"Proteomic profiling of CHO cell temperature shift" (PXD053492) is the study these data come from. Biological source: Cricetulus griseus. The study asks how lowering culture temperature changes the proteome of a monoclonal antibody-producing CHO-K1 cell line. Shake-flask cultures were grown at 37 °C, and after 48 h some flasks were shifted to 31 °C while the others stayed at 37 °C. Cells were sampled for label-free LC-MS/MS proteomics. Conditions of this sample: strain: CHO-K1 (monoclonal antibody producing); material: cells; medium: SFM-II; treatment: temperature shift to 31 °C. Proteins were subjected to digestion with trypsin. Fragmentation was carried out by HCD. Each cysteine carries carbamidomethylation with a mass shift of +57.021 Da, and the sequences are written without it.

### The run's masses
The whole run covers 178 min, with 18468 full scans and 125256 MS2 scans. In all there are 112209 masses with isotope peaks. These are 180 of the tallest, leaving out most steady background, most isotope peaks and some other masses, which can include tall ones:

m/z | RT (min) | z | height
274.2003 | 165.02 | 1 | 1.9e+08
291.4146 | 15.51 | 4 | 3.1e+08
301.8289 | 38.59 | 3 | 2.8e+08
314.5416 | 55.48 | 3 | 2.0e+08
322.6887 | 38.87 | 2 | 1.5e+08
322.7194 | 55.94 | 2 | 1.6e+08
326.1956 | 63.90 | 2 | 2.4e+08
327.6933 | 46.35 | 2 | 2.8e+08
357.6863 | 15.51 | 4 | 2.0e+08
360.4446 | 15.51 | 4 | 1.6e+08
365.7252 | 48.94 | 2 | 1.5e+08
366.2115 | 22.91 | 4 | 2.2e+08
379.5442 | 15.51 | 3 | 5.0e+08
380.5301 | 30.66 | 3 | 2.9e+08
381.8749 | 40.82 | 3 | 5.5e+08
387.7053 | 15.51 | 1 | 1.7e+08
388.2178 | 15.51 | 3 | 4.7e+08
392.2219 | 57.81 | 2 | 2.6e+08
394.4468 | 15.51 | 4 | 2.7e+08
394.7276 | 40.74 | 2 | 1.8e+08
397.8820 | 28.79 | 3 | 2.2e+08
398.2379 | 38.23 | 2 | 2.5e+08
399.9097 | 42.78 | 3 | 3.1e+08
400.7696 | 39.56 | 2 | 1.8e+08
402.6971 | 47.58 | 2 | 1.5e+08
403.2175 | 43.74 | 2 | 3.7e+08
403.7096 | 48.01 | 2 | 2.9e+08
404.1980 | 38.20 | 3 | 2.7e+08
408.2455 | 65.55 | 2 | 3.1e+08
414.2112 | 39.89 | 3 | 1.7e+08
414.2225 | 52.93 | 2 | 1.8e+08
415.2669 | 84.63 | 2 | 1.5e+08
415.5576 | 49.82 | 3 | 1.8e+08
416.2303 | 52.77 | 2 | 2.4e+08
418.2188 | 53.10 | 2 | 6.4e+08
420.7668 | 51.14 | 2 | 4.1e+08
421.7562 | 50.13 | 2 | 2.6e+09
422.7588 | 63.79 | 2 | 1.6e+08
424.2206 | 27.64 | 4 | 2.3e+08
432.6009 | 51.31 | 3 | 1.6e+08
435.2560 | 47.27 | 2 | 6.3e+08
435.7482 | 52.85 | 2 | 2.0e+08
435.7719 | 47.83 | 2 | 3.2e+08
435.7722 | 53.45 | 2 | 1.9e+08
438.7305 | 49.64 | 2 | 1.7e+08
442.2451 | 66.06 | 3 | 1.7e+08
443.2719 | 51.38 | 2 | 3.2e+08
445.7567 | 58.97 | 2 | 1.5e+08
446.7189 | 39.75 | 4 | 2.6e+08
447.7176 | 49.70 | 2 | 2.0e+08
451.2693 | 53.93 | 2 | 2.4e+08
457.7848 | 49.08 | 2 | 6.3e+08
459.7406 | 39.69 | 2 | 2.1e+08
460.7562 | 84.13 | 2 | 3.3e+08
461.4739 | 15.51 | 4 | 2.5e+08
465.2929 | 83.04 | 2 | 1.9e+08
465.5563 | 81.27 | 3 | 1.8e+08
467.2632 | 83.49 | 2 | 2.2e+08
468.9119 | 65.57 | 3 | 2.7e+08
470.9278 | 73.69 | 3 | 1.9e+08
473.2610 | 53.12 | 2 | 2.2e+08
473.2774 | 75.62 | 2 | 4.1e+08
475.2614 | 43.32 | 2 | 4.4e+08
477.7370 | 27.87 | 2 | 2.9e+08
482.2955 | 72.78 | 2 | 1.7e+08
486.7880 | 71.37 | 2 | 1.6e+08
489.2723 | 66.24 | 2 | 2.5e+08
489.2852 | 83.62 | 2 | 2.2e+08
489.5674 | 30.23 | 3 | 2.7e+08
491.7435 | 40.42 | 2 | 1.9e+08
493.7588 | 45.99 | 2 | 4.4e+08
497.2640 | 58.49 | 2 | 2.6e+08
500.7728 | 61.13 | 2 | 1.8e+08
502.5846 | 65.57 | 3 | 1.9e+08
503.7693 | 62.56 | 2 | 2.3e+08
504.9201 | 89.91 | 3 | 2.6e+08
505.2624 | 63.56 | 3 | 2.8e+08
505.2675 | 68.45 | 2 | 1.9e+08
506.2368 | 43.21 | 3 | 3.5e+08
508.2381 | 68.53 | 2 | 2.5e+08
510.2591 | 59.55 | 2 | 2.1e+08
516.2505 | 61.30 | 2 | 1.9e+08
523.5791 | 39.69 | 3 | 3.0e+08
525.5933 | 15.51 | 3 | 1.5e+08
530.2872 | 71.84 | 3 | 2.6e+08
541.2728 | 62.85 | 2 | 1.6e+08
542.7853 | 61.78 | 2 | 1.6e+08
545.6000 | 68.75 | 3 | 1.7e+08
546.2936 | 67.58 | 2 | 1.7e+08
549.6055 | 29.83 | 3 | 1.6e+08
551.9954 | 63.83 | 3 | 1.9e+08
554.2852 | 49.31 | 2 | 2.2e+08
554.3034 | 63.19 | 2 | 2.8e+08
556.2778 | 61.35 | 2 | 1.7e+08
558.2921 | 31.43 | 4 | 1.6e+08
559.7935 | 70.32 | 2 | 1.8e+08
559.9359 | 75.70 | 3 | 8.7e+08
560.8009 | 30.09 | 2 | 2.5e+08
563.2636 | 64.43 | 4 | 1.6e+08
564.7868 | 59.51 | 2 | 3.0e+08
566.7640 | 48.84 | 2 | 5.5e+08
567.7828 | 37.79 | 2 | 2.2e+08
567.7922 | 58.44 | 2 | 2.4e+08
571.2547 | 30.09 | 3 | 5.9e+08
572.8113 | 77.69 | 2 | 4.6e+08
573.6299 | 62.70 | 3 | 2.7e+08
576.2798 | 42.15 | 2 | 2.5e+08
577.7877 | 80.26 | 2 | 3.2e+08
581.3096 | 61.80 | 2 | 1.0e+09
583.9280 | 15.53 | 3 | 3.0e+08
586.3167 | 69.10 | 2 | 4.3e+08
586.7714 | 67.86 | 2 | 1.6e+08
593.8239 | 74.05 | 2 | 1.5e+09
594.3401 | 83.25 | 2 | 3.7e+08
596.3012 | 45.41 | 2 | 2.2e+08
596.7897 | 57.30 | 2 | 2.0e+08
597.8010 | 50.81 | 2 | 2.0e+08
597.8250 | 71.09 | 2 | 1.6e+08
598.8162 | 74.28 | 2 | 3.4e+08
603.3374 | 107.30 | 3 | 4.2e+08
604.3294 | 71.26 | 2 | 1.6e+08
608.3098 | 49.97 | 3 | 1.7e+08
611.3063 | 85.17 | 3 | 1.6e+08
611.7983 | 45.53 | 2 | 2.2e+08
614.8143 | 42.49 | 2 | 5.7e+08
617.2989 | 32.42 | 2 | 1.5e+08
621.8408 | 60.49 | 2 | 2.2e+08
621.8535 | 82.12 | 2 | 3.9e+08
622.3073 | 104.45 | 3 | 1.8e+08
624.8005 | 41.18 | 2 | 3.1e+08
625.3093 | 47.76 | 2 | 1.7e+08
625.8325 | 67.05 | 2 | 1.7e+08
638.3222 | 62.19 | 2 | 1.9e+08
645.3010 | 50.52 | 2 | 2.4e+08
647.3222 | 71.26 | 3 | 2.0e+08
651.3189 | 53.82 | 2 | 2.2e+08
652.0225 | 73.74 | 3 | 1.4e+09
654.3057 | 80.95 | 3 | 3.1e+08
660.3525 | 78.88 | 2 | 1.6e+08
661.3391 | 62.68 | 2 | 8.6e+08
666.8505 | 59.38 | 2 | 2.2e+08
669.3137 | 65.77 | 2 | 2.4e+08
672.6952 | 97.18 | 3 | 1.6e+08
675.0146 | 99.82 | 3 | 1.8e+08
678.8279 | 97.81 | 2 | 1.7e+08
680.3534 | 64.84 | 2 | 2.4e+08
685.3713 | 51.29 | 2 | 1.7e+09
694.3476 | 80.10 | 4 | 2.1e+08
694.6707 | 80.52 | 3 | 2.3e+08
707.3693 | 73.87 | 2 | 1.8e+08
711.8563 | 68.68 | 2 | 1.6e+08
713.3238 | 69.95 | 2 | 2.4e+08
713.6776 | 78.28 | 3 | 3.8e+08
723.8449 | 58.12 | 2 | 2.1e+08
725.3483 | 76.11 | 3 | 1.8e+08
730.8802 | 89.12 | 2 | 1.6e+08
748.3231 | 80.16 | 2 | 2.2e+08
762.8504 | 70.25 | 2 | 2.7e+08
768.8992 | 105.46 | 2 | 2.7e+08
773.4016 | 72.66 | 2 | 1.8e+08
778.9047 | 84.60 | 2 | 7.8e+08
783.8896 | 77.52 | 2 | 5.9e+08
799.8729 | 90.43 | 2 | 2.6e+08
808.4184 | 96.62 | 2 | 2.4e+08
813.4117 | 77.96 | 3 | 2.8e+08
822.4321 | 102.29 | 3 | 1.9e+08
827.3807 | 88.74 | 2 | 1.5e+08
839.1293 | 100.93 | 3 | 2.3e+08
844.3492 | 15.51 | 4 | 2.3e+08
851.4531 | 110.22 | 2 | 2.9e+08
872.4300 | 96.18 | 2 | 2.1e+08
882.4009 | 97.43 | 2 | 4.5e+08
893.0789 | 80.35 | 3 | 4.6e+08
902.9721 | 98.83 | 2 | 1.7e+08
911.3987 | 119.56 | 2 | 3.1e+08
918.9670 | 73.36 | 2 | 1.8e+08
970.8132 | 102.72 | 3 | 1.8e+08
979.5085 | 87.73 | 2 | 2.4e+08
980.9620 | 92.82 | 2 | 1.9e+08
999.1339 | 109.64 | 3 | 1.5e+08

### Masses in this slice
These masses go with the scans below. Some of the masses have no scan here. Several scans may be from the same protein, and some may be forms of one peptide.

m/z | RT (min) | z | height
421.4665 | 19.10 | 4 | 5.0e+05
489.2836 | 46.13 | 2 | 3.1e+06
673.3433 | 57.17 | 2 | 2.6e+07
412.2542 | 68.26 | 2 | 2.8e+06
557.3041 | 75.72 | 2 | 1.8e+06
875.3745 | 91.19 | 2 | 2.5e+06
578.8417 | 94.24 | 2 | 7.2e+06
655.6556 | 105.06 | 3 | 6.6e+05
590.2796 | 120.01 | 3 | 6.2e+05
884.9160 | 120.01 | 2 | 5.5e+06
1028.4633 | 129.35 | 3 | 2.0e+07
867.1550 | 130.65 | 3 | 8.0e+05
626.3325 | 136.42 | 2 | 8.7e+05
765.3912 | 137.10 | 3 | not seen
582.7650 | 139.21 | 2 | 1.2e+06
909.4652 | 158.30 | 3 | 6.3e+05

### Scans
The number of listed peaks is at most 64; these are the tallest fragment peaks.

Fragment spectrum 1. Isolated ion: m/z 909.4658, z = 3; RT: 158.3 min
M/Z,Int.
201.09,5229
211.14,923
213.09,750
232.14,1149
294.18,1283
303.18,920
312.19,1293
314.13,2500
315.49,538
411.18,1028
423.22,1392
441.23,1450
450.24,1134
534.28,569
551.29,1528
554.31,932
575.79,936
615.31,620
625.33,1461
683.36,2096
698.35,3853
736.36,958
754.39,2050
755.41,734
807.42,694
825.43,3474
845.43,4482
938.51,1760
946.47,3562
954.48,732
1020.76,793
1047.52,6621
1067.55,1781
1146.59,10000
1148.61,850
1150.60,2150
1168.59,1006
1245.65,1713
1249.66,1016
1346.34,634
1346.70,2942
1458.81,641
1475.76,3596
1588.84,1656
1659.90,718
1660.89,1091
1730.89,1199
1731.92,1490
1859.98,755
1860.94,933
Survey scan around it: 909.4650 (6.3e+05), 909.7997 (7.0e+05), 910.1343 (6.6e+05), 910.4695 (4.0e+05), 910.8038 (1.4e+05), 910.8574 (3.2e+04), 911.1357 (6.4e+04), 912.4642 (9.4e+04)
Ions assigned:
ion	m/z
y2 +GR	232.14
y3 +A	303.18
y4 +F	450.24
y5 +T	551.29
y6 +F	698.35
y7 +F	845.43
y7(2+)	423.22
y8 +T	946.47
y9 +T	1047.52
y10 +V	1146.59
y11 +V	1245.65
y12 +T	1346.70
y13 +E	1475.76
y14 +I	1588.84
y15 +A	1659.90
y16 +A	1730.89
y17 +E	1859.98
b3 +(+42.01)-AAE	314.13
b4 +P	411.18
b7-H2O	736.36
AE internal	201.09
PL internal	211.14
PLT-H2O internal	294.18
PLT internal	312.19
EPLT internal	441.23
PLTEL internal	554.31
PLTELE internal	683.36
y15 M+1	1660.89
First choice: (+42.01)-AAEPLTELEAAIETVVTTFFTFAGR
ID confidence: 0.99
Source protein: Protein S100-A13 (H671_1g1490, A0A061IR84)

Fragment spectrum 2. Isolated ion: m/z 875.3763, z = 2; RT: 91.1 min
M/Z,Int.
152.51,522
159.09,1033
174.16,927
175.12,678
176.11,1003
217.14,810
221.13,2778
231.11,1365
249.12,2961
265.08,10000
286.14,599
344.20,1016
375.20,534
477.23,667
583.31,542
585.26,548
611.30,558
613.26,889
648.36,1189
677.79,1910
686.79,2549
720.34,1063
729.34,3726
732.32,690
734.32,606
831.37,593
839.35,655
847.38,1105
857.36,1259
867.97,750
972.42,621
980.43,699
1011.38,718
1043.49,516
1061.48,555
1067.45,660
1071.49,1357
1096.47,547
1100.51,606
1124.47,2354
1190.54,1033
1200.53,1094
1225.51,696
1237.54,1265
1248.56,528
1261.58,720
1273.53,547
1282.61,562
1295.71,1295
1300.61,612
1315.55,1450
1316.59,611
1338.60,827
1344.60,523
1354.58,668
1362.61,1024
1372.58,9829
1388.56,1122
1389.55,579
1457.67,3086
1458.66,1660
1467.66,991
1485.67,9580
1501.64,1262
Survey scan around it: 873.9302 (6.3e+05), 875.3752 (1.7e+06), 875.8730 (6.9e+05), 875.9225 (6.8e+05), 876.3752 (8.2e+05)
Ions assigned:
ion	m/z
y2 +MD	265.08
y11	1273.53
y13 +LD	1501.64
b2 +FT	249.12
b4 +LD	477.23
b8	972.42
b9 +V	1071.49
b10 +E	1200.53
b11 +D	1315.55
b12 +G	1372.58
b12(2+)	686.79
b13 +I	1485.67
b2-H2O	231.11
b3-H2O	344.20
b7-H2O	857.36
b12-H2O	1354.58
b12-H2O(2+)	677.79
b13-H2O	1467.66
b13-H2O(2+)	734.32
a2	221.13
a9	1043.49
a13	1457.67
DGI internal	286.14
PVEDGI internal	611.30
First choice: FTLDCTHPVEDGIMD
ID confidence: 0.99
Source protein: Large ribosomal subunit protein eL22 (Rpl22, A0A3L7IA10)

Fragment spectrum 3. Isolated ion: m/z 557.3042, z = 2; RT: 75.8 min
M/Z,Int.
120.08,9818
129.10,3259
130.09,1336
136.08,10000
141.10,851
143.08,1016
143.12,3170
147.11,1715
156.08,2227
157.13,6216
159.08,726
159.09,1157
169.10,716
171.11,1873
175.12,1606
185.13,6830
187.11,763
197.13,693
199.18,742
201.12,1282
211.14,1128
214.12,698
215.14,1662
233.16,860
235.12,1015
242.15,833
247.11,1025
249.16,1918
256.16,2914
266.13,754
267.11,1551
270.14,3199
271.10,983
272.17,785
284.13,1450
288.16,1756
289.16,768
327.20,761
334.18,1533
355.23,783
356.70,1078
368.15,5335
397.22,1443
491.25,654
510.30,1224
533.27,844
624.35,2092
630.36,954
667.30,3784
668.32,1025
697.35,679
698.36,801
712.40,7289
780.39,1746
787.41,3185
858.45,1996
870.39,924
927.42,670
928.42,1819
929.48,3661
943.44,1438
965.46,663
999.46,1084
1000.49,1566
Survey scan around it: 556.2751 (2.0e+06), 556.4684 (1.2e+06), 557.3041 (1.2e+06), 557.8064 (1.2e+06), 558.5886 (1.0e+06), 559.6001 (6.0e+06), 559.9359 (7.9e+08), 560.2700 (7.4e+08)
Ions assigned:
ion	m/z
y1 +H	156.08
y2 +Q	284.13
y3 +L	397.22
y4 +L	510.30
y5 +N	624.35
y6 +Y	787.41
y7 +A	858.45
y8 +A	929.48
b2 +LA	185.13
b3 +A	256.16
b4 +A	327.20
y2-H2O	266.13
y2-NH3	267.11
a2	157.13
AAA internal	214.12
LLQ internal	355.23
imm Y	136.08
First choice: LAAAYNLLQH
ID confidence: 0.99
Source protein: ATP-dependent 6-phosphofructokinase (Pfkl, A0A8C2M7T8)

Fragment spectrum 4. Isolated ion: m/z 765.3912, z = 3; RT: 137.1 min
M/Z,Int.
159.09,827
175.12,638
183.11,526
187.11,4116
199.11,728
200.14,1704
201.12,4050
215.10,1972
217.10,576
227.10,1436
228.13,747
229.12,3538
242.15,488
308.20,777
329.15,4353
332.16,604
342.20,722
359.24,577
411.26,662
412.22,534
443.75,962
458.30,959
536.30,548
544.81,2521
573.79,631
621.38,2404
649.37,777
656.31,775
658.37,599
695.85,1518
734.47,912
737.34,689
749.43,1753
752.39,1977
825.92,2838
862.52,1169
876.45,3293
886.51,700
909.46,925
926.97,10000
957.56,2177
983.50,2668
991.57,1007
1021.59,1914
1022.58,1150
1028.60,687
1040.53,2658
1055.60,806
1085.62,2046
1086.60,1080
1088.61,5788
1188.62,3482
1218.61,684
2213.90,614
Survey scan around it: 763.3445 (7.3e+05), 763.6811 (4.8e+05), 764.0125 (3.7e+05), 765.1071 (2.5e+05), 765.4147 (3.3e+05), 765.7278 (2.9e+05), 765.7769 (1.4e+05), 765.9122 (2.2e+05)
Ions assigned:
ion	m/z
y1 +R	175.12
y8(2+)	443.75
y10(2+) +ME	573.79
y12(2+) +ML	695.85
y13(2+) +L	752.39
y14(2+) +F	825.92
y15(2+) +T	876.45
y16(2+) +T	926.97
y17(2+) +I	983.50
y18(2+) +N	1040.53
b2 +DV	215.10
b3 +N	329.15
a2	187.11
NI-CO internal	200.14
NI internal	228.13
First choice: DVNITTFLMLMEGLRPSNSR
ID confidence: 0.99
Source protein: Uncharacterized protein LOC118238197 (LOC118238197, A0A9J7K0H3)

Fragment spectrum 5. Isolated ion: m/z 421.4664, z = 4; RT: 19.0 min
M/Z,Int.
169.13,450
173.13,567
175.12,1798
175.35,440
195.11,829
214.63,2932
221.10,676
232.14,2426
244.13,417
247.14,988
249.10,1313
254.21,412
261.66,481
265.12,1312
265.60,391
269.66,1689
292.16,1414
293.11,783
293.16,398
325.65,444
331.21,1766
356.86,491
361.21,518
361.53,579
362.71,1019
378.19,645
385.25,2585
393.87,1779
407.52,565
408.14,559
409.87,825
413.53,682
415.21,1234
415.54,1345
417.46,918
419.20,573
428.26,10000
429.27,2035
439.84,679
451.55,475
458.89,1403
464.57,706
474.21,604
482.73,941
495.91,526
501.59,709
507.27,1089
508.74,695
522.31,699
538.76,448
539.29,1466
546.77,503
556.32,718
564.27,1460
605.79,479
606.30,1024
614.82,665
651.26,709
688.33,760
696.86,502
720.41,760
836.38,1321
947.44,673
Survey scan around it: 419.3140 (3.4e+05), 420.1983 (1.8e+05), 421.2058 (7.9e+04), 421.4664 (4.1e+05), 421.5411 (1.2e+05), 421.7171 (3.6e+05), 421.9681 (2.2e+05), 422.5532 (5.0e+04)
Ions assigned: no assignments
First choice: unassigned

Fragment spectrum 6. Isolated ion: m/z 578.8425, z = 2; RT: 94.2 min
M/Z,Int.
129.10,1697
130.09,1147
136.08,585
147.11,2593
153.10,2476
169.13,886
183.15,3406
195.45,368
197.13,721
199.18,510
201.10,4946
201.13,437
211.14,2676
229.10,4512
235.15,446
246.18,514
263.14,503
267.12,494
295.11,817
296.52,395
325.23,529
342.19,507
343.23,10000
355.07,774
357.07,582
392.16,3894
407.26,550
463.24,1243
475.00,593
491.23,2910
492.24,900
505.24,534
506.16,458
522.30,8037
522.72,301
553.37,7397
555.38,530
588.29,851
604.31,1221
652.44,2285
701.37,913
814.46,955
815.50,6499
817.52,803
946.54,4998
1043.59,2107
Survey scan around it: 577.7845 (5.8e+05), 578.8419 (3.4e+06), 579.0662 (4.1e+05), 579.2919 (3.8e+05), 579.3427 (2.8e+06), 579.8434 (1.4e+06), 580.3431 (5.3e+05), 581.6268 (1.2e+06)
Ions assigned:
ion	m/z
y1 +K	147.11
y2 +V	246.18
y3 +P	343.23
y5 +PI	553.37
y6 +V	652.44
y7 +Y	815.50
y8 +M	946.54
y9 +P	1043.59
y9(2+)	522.30
b2 +IP	211.14
b3 +M	342.19
b4 +Y	505.24
b5 +V	604.31
b6 +P	701.37
b7 +I	814.46
y1-H2O	129.10
y1-NH3	130.09
a2	183.15
VP-CO internal	169.13
VP internal	197.13
PM-CO internal	201.10
PM internal	229.10
YV-CO internal	235.15
YV internal	263.14
MY-CO internal	267.12
MY internal	295.11
PMY internal	392.16
VPIP internal	407.26
PMYV internal	491.23
PMYVP internal	588.29
imm Y	136.08
First choice: IPMYVPIPVK
ID confidence: 0.99
Source protein: Uncharacterized protein LOC118238197 (LOC118238197, A0A9J7K0H3)

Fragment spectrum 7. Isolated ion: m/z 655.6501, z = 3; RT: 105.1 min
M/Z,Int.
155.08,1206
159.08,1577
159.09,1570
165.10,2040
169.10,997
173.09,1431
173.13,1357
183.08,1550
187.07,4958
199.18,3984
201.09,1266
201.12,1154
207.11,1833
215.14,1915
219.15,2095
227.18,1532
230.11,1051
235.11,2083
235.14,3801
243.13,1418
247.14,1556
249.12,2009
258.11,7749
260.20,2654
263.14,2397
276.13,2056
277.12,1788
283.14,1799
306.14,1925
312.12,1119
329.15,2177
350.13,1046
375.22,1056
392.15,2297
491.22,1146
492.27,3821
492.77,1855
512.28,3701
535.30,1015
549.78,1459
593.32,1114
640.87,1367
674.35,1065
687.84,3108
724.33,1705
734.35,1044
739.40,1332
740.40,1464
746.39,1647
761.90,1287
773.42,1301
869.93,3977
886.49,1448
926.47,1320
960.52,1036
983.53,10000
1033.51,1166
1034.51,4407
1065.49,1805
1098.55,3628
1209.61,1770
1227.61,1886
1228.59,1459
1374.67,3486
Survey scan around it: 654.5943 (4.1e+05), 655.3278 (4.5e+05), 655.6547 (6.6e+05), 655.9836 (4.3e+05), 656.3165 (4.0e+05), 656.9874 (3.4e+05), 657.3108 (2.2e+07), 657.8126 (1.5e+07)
Ions assigned:
ion	m/z
y2 +LK	260.20
y3 +D	375.22
y4 +H	512.28
y6 +NI	739.40
y7 +F	886.49
y8 +P	983.53
y8(2+)	492.27
y9 +D	1098.55
y9(2+)	549.78
y10 +E	1227.61
y11 +F	1374.67
y11(2+)	687.84
b2 +AD	187.07
b3 +A	258.11
b4 +A	329.15
a2	159.08
a3	230.11
AY-CO internal	207.11
VF-CO internal	219.15
AY internal	235.11
YV-CO internal	235.14
VF internal	247.14
FE-CO internal	249.12
YV internal	263.14
FE internal	277.12
AAY internal	306.14
FED internal	392.15
VFED internal	491.22
First choice: ADAAYVFEDPFNIHDLK
ID confidence: 0.99
Source protein: ATP-dependent 6-phosphofructokinase (Pfkl, A0A8C2M7T8)

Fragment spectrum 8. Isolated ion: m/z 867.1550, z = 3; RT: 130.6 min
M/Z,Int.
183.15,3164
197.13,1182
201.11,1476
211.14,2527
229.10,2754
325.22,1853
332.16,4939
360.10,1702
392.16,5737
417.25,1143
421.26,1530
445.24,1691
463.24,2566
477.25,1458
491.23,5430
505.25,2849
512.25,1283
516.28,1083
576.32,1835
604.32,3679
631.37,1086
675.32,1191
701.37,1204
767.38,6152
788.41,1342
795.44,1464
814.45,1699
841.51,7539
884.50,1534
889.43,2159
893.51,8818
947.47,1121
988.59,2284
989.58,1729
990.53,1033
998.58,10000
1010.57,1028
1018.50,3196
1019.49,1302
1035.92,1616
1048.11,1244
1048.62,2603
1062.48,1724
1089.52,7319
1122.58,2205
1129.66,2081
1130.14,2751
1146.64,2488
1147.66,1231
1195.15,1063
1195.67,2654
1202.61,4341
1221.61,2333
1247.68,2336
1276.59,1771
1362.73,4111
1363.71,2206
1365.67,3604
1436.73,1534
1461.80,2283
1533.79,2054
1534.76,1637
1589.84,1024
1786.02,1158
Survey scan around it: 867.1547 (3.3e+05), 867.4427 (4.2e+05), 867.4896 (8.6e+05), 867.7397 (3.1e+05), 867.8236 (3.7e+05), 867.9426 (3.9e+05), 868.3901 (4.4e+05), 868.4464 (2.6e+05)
Relative to scan 6, this peptide measures about 1442.77 Da heavier. Recurring here: that scan's b2, b4, b5, b6 and b7. Moved by the same mass: scan 6's y3 to 1786.02 (y16 here).
Ions assigned:
ion	m/z
y5	631.37
y7 +PI	841.51
y7(2+)	421.26
y8 +F	988.59
y10 +GT	1146.64
y11 +T	1247.68
y12 +D	1362.73
y13 +V	1461.80
y14(2+) +K	795.44
y16 +PV	1786.02
y16(2+)	893.51
y18(2+) +PI	998.58
y19(2+) +V	1048.11
y20(2+) +Y	1129.66
y21(2+) +M	1195.15
b2 +IP	211.14
b4 +MY	505.25
b5 +V	604.32
b6 +P	701.37
b7 +I	814.45
b9 +PV	1010.57
y16-H2O(2+)	884.50
y18-H2O(2+)	989.58
a2	183.15
a4	477.25
a5	576.32
VP internal	197.13
PM-CO internal	201.11
PM internal	229.10
PVK internal	325.22
PMY internal	392.16
PMYV internal	491.23
y19(2+) M+1	1048.62
First choice: IPMYVPIPVKVDTGTFPITEIIR
ID confidence: 0.99
Source protein: Uncharacterized protein LOC118238197 (LOC118238197, A0A9J7K0H3)
Likely also present: SIPAYLAETLYYAMK (2+, m/z 867.44): y4 512.25, y5 675.32, y9 1089.52, y10 1202.61, y11 1365.67

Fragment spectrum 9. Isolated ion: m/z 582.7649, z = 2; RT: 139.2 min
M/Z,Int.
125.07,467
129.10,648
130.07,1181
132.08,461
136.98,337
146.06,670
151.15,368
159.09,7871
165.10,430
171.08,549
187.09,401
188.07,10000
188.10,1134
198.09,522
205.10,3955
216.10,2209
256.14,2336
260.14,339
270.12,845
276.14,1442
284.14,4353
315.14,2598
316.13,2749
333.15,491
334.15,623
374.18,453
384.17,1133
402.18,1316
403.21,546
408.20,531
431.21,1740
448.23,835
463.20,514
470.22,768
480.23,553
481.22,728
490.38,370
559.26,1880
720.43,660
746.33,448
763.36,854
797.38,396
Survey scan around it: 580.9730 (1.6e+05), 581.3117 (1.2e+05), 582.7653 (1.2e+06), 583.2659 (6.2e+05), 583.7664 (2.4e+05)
Ions assigned:
ion	m/z
y1 +W	205.10
y2 +Q	333.15
y3 +F	480.23
y5 +PW	763.36
b2 +NT	216.10
b3 +W	402.18
y1-H2O	187.09
y2-H2O	315.14
y2-NH3	316.13
y3-NH3	463.20
y5-NH3	746.33
b2-H2O	198.09
b3-H2O	384.17
b4-H2O	481.22
a2	188.10
a3	374.18
WP-CO internal	256.14
FQ internal	276.14
WP internal	284.14
WF internal	334.15
PWF internal	431.21
WPW internal	470.22
PWFQ internal	559.26
imm W	159.09
First choice: NTWPWFQW
ID confidence: 0.99
Source protein: Uncharacterized protein LOC118238197 (LOC118238197, A0A9J7K0H3)

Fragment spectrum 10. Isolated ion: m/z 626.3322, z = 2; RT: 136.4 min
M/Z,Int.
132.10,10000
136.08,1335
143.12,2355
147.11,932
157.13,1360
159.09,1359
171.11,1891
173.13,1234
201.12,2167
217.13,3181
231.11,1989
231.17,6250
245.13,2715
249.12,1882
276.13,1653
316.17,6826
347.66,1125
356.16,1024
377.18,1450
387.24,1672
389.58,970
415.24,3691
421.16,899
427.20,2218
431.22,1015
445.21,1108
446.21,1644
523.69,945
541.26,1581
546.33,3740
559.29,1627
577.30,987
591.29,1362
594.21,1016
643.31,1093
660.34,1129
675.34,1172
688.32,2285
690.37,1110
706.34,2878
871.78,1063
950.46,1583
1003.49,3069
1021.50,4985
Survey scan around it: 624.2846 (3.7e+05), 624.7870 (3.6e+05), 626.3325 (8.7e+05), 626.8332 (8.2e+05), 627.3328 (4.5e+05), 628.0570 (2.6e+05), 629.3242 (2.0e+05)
Ions assigned:
ion	m/z
y1 +L	132.10
y2 +V	231.17
y5 +PFA	546.33
b3 +GAF	276.13
b4 +T	377.18
b6 +SL	577.30
b7 +E	706.34
b9 +PF	950.46
b10 +A	1021.50
b5-H2O	446.21
b6-H2O	559.29
b7-H2O	688.32
b10-H2O	1003.49
AV-CO internal	143.12
AV internal	171.11
SL-CO internal	173.13
SL internal	201.12
PF-CO internal	217.13
FT-H2O internal	231.11
PF internal	245.13
FT internal	249.12
PFA internal	316.17
PFAV internal	415.24
TSLE internal	431.22
First choice: GAFTSLEPFAVL
ID confidence: 0.99
Source protein: Uncharacterized protein LOC118238197 (LOC118238197, A0A9J7K0H3)

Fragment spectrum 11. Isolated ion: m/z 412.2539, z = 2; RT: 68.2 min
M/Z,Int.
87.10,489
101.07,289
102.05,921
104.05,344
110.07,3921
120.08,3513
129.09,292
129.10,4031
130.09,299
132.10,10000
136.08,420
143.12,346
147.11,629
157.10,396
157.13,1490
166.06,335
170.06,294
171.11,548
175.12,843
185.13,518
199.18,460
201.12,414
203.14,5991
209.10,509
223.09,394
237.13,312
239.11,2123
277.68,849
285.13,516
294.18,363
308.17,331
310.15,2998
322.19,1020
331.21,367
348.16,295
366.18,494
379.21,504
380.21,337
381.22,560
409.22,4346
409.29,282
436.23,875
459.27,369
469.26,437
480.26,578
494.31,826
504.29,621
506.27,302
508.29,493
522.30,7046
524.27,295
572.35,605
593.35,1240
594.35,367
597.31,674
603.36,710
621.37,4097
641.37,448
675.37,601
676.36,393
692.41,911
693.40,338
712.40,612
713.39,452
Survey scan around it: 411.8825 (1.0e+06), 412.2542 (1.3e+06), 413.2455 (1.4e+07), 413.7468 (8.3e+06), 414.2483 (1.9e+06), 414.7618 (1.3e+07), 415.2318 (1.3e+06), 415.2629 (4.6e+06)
Ions assigned:
ion	m/z
y1 +L	132.10
y2 +A	203.14
b2 +TH	239.11
b3 +A	310.15
b4 +V	409.22
b5 +L	522.30
b6 +V	621.37
b7 +A	692.41
y2-H2O	185.13
b5-H2O	504.29
b6-H2O	603.36
a4	381.22
AV-CO internal	143.12
AV internal	171.11
HA internal	209.10
HAV internal	308.17
imm H	110.07
First choice: THAVLVAL
ID confidence: 0.99
Source protein: Proteasome subunit alpha type (Psma1, A0A8C2MK46)

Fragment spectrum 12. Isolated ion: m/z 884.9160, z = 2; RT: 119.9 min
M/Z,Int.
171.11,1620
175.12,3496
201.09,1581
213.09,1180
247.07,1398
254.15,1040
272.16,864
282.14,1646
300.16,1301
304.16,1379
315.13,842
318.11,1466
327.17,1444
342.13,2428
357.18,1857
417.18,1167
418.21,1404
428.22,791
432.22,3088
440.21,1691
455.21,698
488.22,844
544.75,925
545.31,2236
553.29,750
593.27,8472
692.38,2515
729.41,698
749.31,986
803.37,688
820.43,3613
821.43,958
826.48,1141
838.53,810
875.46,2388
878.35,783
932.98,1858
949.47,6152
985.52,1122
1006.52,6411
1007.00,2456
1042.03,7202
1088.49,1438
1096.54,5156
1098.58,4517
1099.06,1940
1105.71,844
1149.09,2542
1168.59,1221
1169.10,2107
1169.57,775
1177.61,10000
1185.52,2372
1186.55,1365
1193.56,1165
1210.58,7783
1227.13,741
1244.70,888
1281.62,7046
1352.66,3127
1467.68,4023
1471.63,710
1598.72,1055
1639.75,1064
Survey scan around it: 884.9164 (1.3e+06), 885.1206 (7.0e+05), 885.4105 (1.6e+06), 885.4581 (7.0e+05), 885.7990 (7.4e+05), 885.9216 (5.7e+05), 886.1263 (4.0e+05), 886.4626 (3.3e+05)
Ions assigned:
ion	m/z
y1 +R	175.12
y2 +E	304.16
y3 +Q	432.22
y5 +FL	692.38
y6 +Q	820.43
y7 +E	949.47
y8 +F	1096.54
y9 +N	1210.58
y10 +A	1281.62
y11 +A	1352.66
y12 +D	1467.68
y13 +M	1598.72
b2 +GI	171.11
b4 +MD	417.18
b5 +A	488.22
y9-NH3	1193.56
MDA internal	318.11
First choice: GIMDAANFEQFLQER
ID confidence: 0.99
Source protein: Large ribosomal subunit protein eL22 (Rpl22, A0A3L7IA10)

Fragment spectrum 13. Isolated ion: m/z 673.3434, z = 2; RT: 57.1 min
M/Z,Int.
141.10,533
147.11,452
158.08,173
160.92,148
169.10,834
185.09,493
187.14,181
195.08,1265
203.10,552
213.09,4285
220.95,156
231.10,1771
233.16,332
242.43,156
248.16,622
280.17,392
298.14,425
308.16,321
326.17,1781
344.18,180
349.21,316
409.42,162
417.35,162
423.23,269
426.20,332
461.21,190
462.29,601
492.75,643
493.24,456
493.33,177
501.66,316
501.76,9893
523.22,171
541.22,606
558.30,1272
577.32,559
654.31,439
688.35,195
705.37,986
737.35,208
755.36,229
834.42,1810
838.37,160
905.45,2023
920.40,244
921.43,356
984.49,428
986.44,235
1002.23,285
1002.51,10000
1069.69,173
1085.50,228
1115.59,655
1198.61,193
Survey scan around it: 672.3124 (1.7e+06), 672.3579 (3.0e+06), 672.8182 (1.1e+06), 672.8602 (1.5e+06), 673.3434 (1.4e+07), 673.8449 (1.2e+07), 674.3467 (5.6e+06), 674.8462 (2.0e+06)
Ions assigned:
ion	m/z
y1 +K	147.11
y2 +T	248.16
y3 +T	349.21
y4 +L	462.29
y5 +D	577.32
y6 +Q	705.37
y7 +E	834.42
y8 +A	905.45
y9 +P	1002.51
y9(2+)	501.76
y10 +L	1115.59
y10(2+)	558.30
b2 +ET	231.10
b3 +L	344.18
y6-NH3	688.35
y9-H2O	984.49
y9-H2O(2+)	492.75
y9-NH3(2+)	493.24
b2-H2O	213.09
b3-H2O	326.17
b4-H2O	423.23
a2	203.10
PA-CO internal	141.10
PA internal	169.10
PAE internal	298.14
PAEQ internal	426.20
PAEQD internal	541.22
PAEQDL internal	654.31
First choice: ETLPAEQDLTTK
ID confidence: 0.99
Source protein: Proteasome subunit alpha type (Psma1, A0A8C2MK46)

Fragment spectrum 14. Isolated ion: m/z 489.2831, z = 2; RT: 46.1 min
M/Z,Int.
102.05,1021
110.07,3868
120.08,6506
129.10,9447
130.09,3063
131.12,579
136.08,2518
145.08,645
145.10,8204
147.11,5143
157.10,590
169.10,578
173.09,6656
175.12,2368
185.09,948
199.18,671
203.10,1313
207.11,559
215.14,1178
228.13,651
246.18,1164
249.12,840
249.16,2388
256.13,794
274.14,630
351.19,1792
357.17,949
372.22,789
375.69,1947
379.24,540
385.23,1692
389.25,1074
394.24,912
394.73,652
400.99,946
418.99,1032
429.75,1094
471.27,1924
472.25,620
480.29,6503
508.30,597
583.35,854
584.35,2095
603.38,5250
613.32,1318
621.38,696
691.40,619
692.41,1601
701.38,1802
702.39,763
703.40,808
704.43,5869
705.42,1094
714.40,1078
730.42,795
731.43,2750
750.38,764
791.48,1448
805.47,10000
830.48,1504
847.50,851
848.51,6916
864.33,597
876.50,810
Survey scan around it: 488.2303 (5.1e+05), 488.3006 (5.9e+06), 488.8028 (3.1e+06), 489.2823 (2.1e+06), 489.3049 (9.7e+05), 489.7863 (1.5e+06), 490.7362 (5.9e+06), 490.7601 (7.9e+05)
Ions assigned:
ion	m/z
y1 +R	175.12
y3 +TL	389.25
y5 +LT	603.38
y6 +T	704.43
y7 +T	805.47
y8 +A	876.50
b2 +TA	173.09
b3 +T	274.14
y3-NH3	372.22
y7-H2O(2+)	394.24
y7-NH3(2+)	394.73
y8-H2O(2+)	429.75
b3-H2O	256.13
b4-H2O	357.17
a2	145.10
parent-H2O(2+)	480.29
First choice: TATTLTTLR
ID confidence: 0.99
Source protein: Uncharacterized protein LOC118238197 (LOC118238197, A0A9J7K0H3)

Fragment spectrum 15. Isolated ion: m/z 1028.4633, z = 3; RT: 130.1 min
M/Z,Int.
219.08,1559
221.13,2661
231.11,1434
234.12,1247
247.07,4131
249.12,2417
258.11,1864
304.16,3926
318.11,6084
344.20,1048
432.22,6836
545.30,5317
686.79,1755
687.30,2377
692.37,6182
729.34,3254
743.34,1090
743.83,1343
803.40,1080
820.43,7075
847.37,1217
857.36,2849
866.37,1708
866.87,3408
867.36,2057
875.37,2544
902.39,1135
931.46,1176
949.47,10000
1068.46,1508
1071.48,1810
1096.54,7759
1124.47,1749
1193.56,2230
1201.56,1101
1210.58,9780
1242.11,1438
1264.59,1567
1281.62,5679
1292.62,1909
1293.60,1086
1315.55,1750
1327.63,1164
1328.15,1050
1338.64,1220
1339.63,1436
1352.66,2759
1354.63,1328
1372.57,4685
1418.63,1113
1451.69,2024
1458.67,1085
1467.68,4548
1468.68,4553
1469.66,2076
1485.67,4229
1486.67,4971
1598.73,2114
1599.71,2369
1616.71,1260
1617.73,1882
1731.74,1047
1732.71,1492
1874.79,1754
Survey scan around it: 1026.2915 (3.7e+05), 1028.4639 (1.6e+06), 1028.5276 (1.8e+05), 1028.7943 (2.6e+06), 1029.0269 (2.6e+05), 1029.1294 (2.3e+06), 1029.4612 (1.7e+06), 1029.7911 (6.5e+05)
Relative to scan 12, this peptide measures about 1314.55 Da heavier. Recurring here: scan 12's y6, y7, y8, y9, y10, y11, y12 and y13. Shifted by that mass: scan 12's b2 to 1485.67 (b13 here), b4 to 1731.74 (b15 here).
Ions assigned:
ion	m/z
y2 +ER	304.16
y3 +Q	432.22
y4 +L	545.30
y5 +F	692.37
y6 +Q	820.43
y7 +E	949.47
y8 +F	1096.54
y9 +N	1210.58
y10 +A	1281.62
y11 +A	1352.66
y12 +D	1467.68
y13 +M	1598.73
b2 +FT	249.12
b7	875.37
b9 +PV	1071.48
b11 +ED	1315.55
b12 +G	1372.57
b12(2+)	686.79
b13 +I	1485.67
b13(2+)	743.34
b14 +M	1616.71
b15 +D	1731.74
b15(2+)	866.37
y6-NH3	803.40
y7-H2O	931.46
y9-NH3	1193.56
y10-NH3	1264.59
b2-H2O	231.11
b3-H2O	344.20
b7-H2O	857.36
a2	221.13
a7	847.37
MD-CO internal	219.08
MD internal	247.07
EQ internal	258.11
MDA internal	318.11
b12(2+) M+1	687.30
b13(2+) M+1	743.83
b15(2+) M+1	866.87
y12 M+1	1468.68
b13 M+1	1486.67
b14 M+1	1617.73
First choice: FTLDCTHPVEDGIMDAANFEQFLQER
ID confidence: 0.99
Source protein: Large ribosomal subunit protein eL22 (Rpl22, A0A3L7IA10)

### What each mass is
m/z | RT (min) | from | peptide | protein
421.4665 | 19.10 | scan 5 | unlabelled | -
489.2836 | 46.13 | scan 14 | TATTLTTLR | Uncharacterized protein LOC118238197 (A0A9J7K0H3)
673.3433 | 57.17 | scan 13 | ETLPAEQDLTTK | Psma1
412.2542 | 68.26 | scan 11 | THAVLVAL | Psma1
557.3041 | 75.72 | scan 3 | LAAAYNLLQH | Pfkl
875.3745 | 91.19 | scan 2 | FTLDCTHPVEDGIMD | Rpl22
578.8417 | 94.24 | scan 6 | IPMYVPIPVK | Uncharacterized protein LOC118238197 (A0A9J7K0H3)
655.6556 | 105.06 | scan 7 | ADAAYVFEDPFNIHDLK | Pfkl
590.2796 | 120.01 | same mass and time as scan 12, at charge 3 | GIMDAANFEQFLQER | Rpl22
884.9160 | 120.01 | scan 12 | GIMDAANFEQFLQER | Rpl22
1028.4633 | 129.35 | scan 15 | FTLDCTHPVEDGIMDAANFEQFLQER | Rpl22
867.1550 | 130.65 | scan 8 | IPMYVPIPVKVDTGTFPITEIIR | Uncharacterized protein LOC118238197 (A0A9J7K0H3)
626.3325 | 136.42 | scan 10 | GAFTSLEPFAVL | Uncharacterized protein LOC118238197 (A0A9J7K0H3)
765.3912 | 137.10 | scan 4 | DVNITTFLMLMEGLRPSNSR | Uncharacterized protein LOC118238197 (A0A9J7K0H3)
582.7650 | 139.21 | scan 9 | NTWPWFQW | Uncharacterized protein LOC118238197 (A0A9J7K0H3)
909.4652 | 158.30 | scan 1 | (+42.01)-AAEPLTELEAAIETVVTTFFTFAGR | Protein S100-A13 (A0A061IR84)

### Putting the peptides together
- Scans 2, 12 and 15: 3 peptides of Large ribosomal subunit protein eL22 (Rpl22, A0A3L7IA10). These scans cover residues 21-46 of its 128 residues.
- Scans 3 and 7: 2 peptides of ATP-dependent 6-phosphofructokinase (Pfkl, A0A8C2M7T8). These scans cover residues 99-108 and 589-605 of its 780 residues.
- Scans 4, 6, 8, 9, 10 and 14: 6 peptides of Uncharacterized protein LOC118238197 (LOC118238197, A0A9J7K0H3). These scans cover residues 140-159, 226-233, 240-251, 339-361 and 407-415 of its 583 residues.
- Scans 11 and 13: 2 peptides of Proteasome subunit alpha type (Psma1, A0A8C2MK46). These scans cover residues 46-53 and 201-212 of its 267 residues.